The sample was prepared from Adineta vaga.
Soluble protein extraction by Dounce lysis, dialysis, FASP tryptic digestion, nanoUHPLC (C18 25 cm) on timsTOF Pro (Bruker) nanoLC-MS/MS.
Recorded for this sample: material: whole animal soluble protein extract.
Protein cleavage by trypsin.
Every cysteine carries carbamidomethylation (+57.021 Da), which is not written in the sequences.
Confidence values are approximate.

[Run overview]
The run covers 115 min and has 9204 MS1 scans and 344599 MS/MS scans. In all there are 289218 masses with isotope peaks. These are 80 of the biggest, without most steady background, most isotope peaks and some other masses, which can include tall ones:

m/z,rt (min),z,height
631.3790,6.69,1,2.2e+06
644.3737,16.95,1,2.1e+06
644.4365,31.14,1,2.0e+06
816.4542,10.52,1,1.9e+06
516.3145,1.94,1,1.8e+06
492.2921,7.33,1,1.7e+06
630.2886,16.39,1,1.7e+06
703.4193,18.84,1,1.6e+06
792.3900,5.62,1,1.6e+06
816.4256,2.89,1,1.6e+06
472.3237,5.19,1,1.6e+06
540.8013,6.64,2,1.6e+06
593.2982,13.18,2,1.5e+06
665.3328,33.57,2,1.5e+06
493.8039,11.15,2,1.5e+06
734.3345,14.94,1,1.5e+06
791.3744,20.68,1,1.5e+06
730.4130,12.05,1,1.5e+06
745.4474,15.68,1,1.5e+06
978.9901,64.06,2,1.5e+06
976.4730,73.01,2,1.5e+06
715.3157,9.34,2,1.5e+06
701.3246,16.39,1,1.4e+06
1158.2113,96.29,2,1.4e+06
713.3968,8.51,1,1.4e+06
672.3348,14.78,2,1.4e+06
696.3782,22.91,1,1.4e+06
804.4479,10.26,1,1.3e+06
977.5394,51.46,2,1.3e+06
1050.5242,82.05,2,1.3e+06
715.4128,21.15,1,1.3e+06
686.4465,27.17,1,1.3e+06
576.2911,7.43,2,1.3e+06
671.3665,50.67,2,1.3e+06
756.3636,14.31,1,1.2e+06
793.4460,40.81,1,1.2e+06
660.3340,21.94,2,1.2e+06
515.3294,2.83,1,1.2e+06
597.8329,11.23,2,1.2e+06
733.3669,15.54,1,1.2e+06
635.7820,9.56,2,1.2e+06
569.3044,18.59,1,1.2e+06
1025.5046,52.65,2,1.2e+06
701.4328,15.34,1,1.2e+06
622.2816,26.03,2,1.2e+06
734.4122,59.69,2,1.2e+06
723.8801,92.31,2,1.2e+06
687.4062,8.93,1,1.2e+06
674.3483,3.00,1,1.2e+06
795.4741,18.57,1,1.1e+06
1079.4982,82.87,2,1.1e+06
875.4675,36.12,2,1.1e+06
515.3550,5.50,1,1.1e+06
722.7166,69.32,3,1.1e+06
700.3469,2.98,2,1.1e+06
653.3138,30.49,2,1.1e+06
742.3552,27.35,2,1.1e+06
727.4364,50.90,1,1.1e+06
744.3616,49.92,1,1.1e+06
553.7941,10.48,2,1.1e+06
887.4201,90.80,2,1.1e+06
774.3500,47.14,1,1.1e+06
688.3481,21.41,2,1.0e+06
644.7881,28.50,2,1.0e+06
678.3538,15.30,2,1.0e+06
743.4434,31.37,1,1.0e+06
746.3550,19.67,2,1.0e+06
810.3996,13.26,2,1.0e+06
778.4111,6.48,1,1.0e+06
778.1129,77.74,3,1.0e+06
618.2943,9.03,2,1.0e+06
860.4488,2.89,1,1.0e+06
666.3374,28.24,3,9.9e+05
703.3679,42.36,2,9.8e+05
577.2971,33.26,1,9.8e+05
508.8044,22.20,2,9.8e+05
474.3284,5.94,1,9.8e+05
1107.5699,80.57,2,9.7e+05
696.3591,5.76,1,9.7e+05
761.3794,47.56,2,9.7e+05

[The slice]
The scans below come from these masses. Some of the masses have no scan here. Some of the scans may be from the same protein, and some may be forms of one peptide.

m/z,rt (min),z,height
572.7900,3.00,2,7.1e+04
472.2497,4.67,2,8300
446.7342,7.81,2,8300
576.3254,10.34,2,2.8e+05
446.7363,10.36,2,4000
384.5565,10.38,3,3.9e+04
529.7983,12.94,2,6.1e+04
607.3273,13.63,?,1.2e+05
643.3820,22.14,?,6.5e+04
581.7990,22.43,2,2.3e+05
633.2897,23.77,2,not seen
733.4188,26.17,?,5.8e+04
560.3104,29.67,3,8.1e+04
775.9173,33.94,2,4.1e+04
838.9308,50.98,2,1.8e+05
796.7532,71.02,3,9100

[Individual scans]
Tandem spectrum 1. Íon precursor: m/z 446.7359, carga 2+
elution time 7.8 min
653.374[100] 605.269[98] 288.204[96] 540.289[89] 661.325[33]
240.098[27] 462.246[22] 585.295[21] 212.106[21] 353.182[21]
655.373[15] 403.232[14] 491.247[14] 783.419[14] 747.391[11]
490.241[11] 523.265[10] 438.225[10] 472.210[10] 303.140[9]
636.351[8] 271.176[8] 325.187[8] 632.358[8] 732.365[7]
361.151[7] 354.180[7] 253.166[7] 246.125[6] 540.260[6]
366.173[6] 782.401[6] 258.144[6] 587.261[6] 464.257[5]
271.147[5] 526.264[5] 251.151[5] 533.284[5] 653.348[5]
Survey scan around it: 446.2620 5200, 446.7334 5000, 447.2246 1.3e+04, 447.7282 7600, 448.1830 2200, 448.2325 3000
Leading candidate: QE[Dehydrated]IHDLR (0.85); something unlisted (0.15)
Source protein: Paramyosin (XAT740_LOCUS16153, A0A814L4G3, Adineta ricciae)
Fragment assignments:
ion	m/z
y5	653.37
b5	605.27
y2	288.20
y4	540.29
b2	240.10
a4	462.25
a2	212.11
b3	353.18
y3	403.23
b4	490.24
y4-NH3	523.27
parent-NH3++	438.23
b5++	303.14
y5-NH3	636.35
y2-NH3	271.18
a3	325.19
b5-H2O	587.26
int(IH)	251.15

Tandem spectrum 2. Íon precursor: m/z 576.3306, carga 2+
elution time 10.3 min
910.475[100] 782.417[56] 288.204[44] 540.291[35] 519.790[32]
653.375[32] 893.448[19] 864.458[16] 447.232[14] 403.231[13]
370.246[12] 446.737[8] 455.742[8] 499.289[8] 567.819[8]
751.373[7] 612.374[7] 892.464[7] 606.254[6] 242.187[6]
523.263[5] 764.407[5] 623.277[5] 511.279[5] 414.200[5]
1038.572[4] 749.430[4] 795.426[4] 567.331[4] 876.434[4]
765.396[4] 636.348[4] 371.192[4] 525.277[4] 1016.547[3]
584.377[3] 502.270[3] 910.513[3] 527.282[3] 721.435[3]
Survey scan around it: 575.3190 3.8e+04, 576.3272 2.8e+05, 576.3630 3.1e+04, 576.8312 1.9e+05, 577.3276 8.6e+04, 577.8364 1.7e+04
Compared with scan 1, this peptide measures about 259.19 Da heavier. The peaks in common include scan 1's y2, y3, y4 and y5. Moved by the same mass: scan 1's b2 to 499.29 (b4 here), b3 to 612.37 (b5 here), b4 to 749.43 (b6 here), b5 to 864.46 (b7 here).
Leading candidate: LKQEIHDLR (0.98)
Source protein: Paramyosin (XAT740_LOCUS16153, A0A814L4G3, Adineta ricciae)
Fragment assignments:
ion	m/z
y7	910.48
y6	782.42
y2	288.20
y4	540.29
y8++	519.79
y5	653.38
y7-NH3	893.45
b7	864.46
y7-NH3++	447.23
y3	403.23
b3	370.25
y7-H2O++	446.74
y7++	455.74
b4	499.29
parent-NH3++	567.82
b5	612.37
y7-H2O	892.46
b2	242.19
y4-NH3	523.26
y6-H2O	764.41
y8-NH3++	511.28
y8	1038.57
b6	749.43
parent-H2O++	567.33
y6-NH3	765.40
y5-NH3	636.35
int(QEI)	371.19
a5	584.38
a6	721.44

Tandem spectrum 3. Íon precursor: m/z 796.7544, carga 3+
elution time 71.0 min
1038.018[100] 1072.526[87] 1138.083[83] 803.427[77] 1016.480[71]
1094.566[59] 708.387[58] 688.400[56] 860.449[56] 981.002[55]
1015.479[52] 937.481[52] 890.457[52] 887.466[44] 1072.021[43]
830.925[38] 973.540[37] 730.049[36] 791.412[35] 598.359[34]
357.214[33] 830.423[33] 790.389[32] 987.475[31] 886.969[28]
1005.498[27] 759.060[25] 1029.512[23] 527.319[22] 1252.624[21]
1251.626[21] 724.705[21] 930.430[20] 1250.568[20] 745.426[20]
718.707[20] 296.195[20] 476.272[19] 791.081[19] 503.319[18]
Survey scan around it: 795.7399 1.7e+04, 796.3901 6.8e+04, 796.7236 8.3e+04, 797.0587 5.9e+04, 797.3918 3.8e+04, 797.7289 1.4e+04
Leading candidate: LSLNSTIEDYREQVHIEITK (0.90)
Source protein: a variant or close relative of Paramyosin (XAT740_LOCUS16153, A0A814L4G3, Adineta ricciae)
Fragment assignments:
ion	m/z
y17++	1038.02
y19++	1138.08
y18++	1094.57
y11++	708.39
y16++	981.00
y15++	937.48
y14++ M+1	887.47
y13++ M+1	830.93
y18+++	730.05
parent-NH3+++ M+1	791.41
y13++	830.42
y14++	886.97
b17-H2O++	1005.50
y19+++	759.06
y17-NH3++	1029.51
b3-H2O	296.20
parent-NH3+++	791.08

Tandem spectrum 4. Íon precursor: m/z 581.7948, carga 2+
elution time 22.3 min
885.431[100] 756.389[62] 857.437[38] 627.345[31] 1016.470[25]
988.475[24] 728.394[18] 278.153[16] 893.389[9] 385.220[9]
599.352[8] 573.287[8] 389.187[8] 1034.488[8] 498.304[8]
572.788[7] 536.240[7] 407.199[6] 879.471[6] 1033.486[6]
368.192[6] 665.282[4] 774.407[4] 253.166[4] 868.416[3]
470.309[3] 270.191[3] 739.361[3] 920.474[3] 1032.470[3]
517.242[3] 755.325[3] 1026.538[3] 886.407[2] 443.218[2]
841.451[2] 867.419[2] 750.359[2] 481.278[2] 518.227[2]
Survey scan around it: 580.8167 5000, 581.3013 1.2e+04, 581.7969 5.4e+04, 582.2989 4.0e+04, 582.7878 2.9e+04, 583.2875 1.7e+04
Leading candidate: LRDIEEEMK (0.99)
Source protein: Paramyosin (XAT740_LOCUS16153, A0A814L4G3, Adineta ricciae)
Fragment assignments:
ion	m/z
b7	885.43
b6	756.39
a7	857.44
b5	627.35
b8	1016.47
a8	988.48
a6	728.39
y2	278.15
y7	893.39
b3	385.22
a5	599.35
parent-H2O++ M+1	573.29
y3-H2O	389.19
b4	498.30
parent-H2O++	572.79
y4	536.24
y3	407.20
b3-NH3	368.19
y5	665.28
b2-NH3	253.17
a4	470.31
b2	270.19
b6-NH3	739.36
y8-NH3	1032.47
b7++	443.22
b7-H2O	867.42
b4-NH3	481.28
y4-H2O	518.23

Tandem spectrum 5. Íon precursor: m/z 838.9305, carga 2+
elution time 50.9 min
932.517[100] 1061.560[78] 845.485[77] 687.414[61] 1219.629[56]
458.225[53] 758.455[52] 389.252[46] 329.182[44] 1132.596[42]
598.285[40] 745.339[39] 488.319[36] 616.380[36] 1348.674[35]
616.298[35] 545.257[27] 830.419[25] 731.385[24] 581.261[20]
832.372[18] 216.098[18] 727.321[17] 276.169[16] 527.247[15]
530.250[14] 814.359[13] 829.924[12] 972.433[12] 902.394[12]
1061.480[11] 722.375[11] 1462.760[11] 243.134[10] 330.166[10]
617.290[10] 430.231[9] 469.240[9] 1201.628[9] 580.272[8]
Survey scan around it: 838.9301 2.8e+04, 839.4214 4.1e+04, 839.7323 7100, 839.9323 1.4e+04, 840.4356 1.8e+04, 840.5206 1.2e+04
Leading candidate: SQIESAESSAAQVLTR (0.99)
Source protein: a variant or close relative of Paramyosin (XAT740_LOCUS16153, A0A814L4G3, Adineta ricciae)
Fragment assignments:
ion	m/z
y9	932.52
y10	1061.56
y8	845.49
y6	687.41
y12	1219.63
b4	458.23
y7	758.46
y3	389.25
b3	329.18
y11	1132.60
b6-H2O	598.29
b7	745.34
y4	488.32
y5	616.38
y13	1348.67
b6	616.30
b5	545.26
parent-NH3++	830.42
y14++	731.39
b8	832.37
b2	216.10
b7-H2O	727.32
y2	276.17
b5-H2O	527.25
b8-H2O	814.36
parent-H2O++	829.92
b10-H2O	972.43
b11	1061.48
y14-H2O++	722.38
int(IE)	243.13
int(IES)	330.17
a4	430.23
y12-H2O	1201.63

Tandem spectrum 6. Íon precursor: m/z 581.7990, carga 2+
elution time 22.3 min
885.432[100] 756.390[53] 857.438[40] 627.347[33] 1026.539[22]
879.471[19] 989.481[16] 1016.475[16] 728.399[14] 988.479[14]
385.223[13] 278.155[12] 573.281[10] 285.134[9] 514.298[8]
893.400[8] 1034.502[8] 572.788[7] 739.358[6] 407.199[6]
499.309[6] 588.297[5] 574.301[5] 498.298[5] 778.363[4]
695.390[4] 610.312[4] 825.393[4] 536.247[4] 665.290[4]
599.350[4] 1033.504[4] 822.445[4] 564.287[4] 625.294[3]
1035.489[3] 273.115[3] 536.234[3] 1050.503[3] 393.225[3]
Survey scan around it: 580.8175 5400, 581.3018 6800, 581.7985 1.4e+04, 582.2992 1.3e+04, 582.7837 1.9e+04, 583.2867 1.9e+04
The same precursor as scan 4 and at about the same time. Shared peaks include that scan's b6, b7, b8, y2, y3, y4, y5 and y7.
Leading candidate: LRDIEEEMK (0.90)
Source protein: Paramyosin (XAT740_LOCUS16153, A0A814L4G3, Adineta ricciae)
Fragment assignments:
ion	m/z
b7	885.43
b6	756.39
a7	857.44
b5	627.35
b8	1016.48
a6	728.40
a8	988.48
b3	385.22
y2	278.16
parent-NH3++	573.28
y7	893.40
parent-H2O++	572.79
b6-NH3	739.36
y3	407.20
b4	498.30
y6	778.36
b5-NH3	610.31
y5	665.29
a5	599.35
y4	536.23
Looks chimeric with: HFGQSVYAVR/2 at m/z 582.30, with b2 285.13, y7 822.45, y8 879.47, b9 989.48, y9 1026.54

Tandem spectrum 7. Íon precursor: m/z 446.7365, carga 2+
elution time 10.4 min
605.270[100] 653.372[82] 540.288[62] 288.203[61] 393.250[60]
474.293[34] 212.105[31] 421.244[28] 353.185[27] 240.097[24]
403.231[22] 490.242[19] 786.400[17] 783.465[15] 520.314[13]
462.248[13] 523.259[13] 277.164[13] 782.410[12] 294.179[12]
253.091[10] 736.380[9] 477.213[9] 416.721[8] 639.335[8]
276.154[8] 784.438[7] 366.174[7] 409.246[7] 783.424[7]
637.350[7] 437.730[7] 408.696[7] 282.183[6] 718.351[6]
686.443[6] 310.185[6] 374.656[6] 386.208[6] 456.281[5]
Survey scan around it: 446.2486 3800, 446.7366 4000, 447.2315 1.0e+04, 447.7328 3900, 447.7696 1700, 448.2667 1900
Same precursor as scan 1, but 3 min later. The peaks in common include scan 1's b2, b3, b4, b5, y2, y3, y4 and y5.
Leading candidate: QE[Dehydrated]IHDLR (0.80); something unlisted (0.20)
Source protein: Paramyosin (XAT740_LOCUS16153, A0A814L4G3, Adineta ricciae), if the peptide is right
Fragment assignments:
ion	m/z
b5	605.27
y5	653.37
y4	540.29
y2	288.20
a2	212.11
b3	353.19
b2	240.10
y3	403.23
b4	490.24
a4	462.25
y4-NH3	523.26
int(HD)	253.09
int(IHD)	366.17
parent-H2O++	437.73
b6	718.35
y3-NH3	386.21

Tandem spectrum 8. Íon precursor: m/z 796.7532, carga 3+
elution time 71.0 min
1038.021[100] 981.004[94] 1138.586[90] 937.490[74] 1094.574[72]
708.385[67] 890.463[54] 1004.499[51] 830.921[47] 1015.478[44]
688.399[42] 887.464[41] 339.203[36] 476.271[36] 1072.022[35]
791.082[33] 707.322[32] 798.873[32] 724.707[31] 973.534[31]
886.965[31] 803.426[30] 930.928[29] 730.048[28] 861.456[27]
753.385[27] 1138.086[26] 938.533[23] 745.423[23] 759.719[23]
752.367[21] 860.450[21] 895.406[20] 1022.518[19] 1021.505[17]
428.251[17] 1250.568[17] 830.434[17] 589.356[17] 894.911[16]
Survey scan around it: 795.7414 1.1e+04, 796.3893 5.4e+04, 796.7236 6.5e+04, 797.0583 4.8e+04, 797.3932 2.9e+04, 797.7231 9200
The same precursor as scan 3 and at about the same time. Recurring here: scan 3's y11++, y14++, y15++, y16++, y17++, y18++, y18+++ and y19++.
Leading candidate: LSLNSTIEDYREQVHIEITK (0.90)
Source protein: a variant or close relative of Paramyosin (XAT740_LOCUS16153, A0A814L4G3, Adineta ricciae)
Fragment assignments:
ion	m/z
y17++	1038.02
y16++	981.00
y15++	937.49
y18++	1094.57
y11++	708.39
y14++ M+1	887.46
parent-NH3+++	791.08
y14++	886.97
y18+++	730.05
y19++	1138.09
b4	428.25

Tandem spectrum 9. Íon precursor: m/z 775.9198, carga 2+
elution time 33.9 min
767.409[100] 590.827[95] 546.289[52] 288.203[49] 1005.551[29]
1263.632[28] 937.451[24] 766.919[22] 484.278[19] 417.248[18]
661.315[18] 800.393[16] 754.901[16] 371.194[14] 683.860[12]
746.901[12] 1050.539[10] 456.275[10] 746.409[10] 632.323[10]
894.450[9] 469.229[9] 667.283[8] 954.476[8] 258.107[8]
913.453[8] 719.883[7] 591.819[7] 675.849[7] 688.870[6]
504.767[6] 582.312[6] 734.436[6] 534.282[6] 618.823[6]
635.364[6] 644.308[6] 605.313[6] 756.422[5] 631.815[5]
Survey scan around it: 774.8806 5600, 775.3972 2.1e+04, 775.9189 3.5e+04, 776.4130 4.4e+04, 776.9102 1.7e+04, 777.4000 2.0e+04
Leading candidate: no peptide assigned

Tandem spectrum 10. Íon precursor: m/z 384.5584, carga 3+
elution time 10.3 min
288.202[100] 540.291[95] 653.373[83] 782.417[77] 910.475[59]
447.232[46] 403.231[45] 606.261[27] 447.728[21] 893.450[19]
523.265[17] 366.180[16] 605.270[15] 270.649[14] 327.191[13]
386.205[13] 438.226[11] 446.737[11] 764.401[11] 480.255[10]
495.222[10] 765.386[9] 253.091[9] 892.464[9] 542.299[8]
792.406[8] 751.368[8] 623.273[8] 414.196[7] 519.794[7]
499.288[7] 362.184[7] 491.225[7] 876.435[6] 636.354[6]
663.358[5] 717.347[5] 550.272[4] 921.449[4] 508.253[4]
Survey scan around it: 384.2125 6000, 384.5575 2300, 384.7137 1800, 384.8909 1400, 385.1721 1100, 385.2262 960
Same neutral mass as scan 2, in a different charge state and at about the same time. Shared peaks include that scan's b4, y2, y3, y4, y5, y6, y7 and y8++.
Leading candidate: LKQEIHDLR (0.99)
Source protein: Paramyosin (XAT740_LOCUS16153, A0A814L4G3, Adineta ricciae)
Fragment assignments:
ion	m/z
y2	288.20
y4	540.29
y5	653.37
y6	782.42
y7	910.48
y7-NH3++	447.23
y3	403.23
y7-NH3	893.45
y4-NH3	523.27
int(IHD)	366.18
y4++	270.65
y5++	327.19
y3-NH3	386.21
y7-H2O++	446.74
y6-H2O	764.40
int(EIHD)	495.22
y6-NH3	765.39
y7-H2O	892.46
y8++	519.79
b4	499.29
y5-NH3	636.35
int(QEIH)	508.25

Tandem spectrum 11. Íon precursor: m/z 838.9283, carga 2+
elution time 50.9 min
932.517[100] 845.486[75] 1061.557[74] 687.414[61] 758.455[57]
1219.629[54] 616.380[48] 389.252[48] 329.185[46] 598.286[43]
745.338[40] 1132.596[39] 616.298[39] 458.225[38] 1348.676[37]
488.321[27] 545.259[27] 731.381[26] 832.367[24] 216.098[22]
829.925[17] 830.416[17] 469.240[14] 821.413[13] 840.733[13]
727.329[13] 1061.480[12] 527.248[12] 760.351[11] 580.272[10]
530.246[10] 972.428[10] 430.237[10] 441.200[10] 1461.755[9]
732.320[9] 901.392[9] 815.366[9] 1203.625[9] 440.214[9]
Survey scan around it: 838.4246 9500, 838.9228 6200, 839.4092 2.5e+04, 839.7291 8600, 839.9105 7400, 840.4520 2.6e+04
Same precursor as scan 5 and at about the same time. The peaks in common include that scan's y7, y8, y9, y10, y11, y12, y13 and y14++.
Leading candidate: SQIESAESSAAQVLTR (0.99)
Source protein: a variant or close relative of Paramyosin (XAT740_LOCUS16153, A0A814L4G3, Adineta ricciae)
Fragment assignments:
ion	m/z
y9	932.52
y8	845.49
y10	1061.56
y6	687.41
y7	758.46
y12	1219.63
y5	616.38
y3	389.25
b3	329.19
b6-H2O	598.29
b7	745.34
y11	1132.60
b6	616.30
b4	458.23
y13	1348.68
y4	488.32
b5	545.26
y14++	731.38
b8	832.37
b2	216.10
parent-H2O++	829.93
parent-NH3++	830.42
b7-H2O	727.33
b11	1061.48
b5-H2O	527.25
b10-H2O	972.43
b4-NH3	441.20
y14	1461.76
b9-H2O	901.39
b4-H2O	440.21

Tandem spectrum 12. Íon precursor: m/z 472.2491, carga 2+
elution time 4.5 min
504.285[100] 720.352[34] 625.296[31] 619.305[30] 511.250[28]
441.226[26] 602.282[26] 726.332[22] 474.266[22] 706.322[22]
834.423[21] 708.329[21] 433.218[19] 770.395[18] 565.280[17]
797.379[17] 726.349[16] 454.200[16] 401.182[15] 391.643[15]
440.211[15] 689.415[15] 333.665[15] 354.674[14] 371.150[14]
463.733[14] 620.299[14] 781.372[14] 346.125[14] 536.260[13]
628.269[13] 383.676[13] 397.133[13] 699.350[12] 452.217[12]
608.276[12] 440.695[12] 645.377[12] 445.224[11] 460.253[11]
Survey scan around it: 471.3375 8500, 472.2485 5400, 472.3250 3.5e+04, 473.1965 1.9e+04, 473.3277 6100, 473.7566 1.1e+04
Leading candidate: QLT[Dehydrated]DANTAK (0.30); something unlisted (0.70)
Source protein: a variant or close relative of Paramyosin (XAT740_LOCUS16153, A0A814L4G3, Adineta ricciae), if the peptide is right
Fragment assignments:
ion	m/z
y5	504.29
b6	625.30
y6	619.31
b5	511.25
y6-NH3	602.28
b7-H2O	708.33
b8	797.38
b7	726.35
b4	440.21
parent-NH3++	463.73
b6-NH3	608.28

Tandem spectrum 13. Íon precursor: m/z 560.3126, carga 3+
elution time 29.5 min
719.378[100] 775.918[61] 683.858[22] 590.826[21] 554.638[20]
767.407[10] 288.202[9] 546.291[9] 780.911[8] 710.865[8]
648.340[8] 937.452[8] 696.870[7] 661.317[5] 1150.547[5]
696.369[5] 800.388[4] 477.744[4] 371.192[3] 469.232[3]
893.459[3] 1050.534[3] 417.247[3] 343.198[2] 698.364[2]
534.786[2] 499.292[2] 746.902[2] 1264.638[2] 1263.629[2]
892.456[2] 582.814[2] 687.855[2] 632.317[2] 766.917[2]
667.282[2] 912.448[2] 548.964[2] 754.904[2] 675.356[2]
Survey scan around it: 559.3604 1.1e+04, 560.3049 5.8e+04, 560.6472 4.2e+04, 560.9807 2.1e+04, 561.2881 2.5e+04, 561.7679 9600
Leading candidate: no peptide assigned

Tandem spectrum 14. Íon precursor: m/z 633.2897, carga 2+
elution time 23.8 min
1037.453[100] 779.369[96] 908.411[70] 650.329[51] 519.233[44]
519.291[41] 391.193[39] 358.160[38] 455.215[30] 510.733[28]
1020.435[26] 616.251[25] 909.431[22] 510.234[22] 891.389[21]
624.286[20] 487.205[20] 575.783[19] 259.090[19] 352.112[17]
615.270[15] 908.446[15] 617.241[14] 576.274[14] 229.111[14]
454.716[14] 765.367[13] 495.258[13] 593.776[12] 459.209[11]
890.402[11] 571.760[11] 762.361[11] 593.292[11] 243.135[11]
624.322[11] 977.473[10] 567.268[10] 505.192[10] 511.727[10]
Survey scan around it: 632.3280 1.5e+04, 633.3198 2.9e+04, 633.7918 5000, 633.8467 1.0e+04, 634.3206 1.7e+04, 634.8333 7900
Leading candidate: DIEEEMKSER (0.99)
Source protein: Paramyosin (XAT740_LOCUS16153, A0A814L4G3, Adineta ricciae)
Fragment assignments:
ion	m/z
y8	1037.45
y6	779.37
y7	908.41
y5	650.33
y8++	519.23
y4	519.29
y3	391.19
b3	358.16
y8-NH3	1020.44
b5	616.25
y8-H2O++	510.23
y7-NH3	891.39
parent-H2O++	624.29
b4	487.21
y9++	575.78
y7++	454.72
a4	459.21
y7-H2O	890.40
int(IE)	243.14
y9-NH3++	567.27

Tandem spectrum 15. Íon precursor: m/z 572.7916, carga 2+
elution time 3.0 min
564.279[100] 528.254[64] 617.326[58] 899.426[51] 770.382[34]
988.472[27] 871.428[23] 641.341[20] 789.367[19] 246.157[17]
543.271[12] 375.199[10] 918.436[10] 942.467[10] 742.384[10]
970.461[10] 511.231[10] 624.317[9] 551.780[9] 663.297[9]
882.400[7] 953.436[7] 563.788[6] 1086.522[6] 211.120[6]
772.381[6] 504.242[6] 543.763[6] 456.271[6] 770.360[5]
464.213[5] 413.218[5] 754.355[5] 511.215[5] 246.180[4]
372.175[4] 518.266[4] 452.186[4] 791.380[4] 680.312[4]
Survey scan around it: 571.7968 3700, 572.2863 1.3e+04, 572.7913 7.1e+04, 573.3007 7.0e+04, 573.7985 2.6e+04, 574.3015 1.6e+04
Leading candidate: RAQGDLEEAR (0.99)
Source protein: a variant or close relative of Paramyosin (XAT740_LOCUS16153, A0A814L4G3, Adineta ricciae)
Fragment assignments:
ion	m/z
parent-NH3++	564.28
b5	528.25
y5	617.33
b8	899.43
b7	770.38
y9	988.47
a8	871.43
b6	641.34
y2	246.16
y3	375.20
a9	942.47
a7	742.38
b9	970.46
b5-NH3	511.23
b6-NH3	624.32
b8-NH3	882.40
b9-NH3	953.44
parent-H2O++	563.79
b2-NH3	211.12
y4	504.24
int(LEE)	372.18

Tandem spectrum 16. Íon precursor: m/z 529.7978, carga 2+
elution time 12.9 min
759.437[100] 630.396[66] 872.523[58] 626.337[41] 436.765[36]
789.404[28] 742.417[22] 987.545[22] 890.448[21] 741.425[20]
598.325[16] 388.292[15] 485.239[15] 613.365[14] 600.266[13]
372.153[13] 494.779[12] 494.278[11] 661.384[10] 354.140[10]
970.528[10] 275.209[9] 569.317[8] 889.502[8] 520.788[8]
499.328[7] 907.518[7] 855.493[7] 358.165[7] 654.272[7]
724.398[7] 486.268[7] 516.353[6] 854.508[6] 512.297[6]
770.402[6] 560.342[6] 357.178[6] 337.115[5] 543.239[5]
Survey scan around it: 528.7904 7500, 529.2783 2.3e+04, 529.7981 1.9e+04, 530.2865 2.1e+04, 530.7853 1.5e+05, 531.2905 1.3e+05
Leading candidate: ADLENQLKK (0.99)
Source protein: a variant or close relative of Paramyosin (XAT740_LOCUS16153, A0A814L4G3, Adineta ricciae)
Fragment assignments:
ion	m/z
y6	759.44
y5	630.40
y7	872.52
y7++	436.77
y6-NH3	742.42
y8	987.55
y6-H2O	741.43
y3	388.29
int(LENQ)	485.24
y5-NH3	613.37
int(ENQ)	372.15
y8++ M+1	494.78
y8++	494.28
int(ENQ-H2O)	354.14
y8-NH3	970.53
y2	275.21
parent-H2O++	520.79
y4-NH3	499.33
y7-NH3	855.49
b6-NH3	654.27
y4	516.35
y7-H2O	854.51
int(LEN)	357.18
b5	543.24
Looks chimeric with: GLTYGGSHIR/2 at m/z 530.78, with y4 512.30, y5 569.32, y6 626.34, y7 789.40, y8 890.45

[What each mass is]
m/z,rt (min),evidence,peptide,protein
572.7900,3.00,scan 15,RAQGDLEEAR,a variant or close relative of Paramyosin (A0A814L4G3)
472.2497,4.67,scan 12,QLT[Dehydrated]DANTAK (only a guess),"a variant or close relative of Paramyosin (A0A814L4G3), if the peptide is right"
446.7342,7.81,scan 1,QE[Dehydrated]IHDLR,Paramyosin (A0A814L4G3)
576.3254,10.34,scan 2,LKQEIHDLR,Paramyosin (A0A814L4G3)
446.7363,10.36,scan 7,QE[Dehydrated]IHDLR (uncertain),"Paramyosin (A0A814L4G3), if the peptide is right"
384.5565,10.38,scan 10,LKQEIHDLR,Paramyosin (A0A814L4G3)
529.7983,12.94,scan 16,ADLENQLKK,a variant or close relative of Paramyosin (A0A814L4G3)
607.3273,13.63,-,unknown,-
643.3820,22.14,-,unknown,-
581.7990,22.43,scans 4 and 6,LRDIEEEMK,Paramyosin (A0A814L4G3)
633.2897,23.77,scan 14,DIEEEMKSER,Paramyosin (A0A814L4G3)
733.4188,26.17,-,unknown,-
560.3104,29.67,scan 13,unknown,-
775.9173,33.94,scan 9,unknown,-
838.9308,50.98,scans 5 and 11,SQIESAESSAAQVLTR,a variant or close relative of Paramyosin (A0A814L4G3)
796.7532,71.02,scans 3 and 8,LSLNSTIEDYREQVHIEITK,a variant or close relative of Paramyosin (A0A814L4G3)

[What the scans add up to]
- Scans 1, 2, 3, 4, 5, 6, 8, 10, 11, 14, 15 and 16: 8 peptides of Paramyosin (XAT740_LOCUS16153, A0A814L4G3, Adineta ricciae) or of its close relatives. Scans 7 and 12 may belong here too.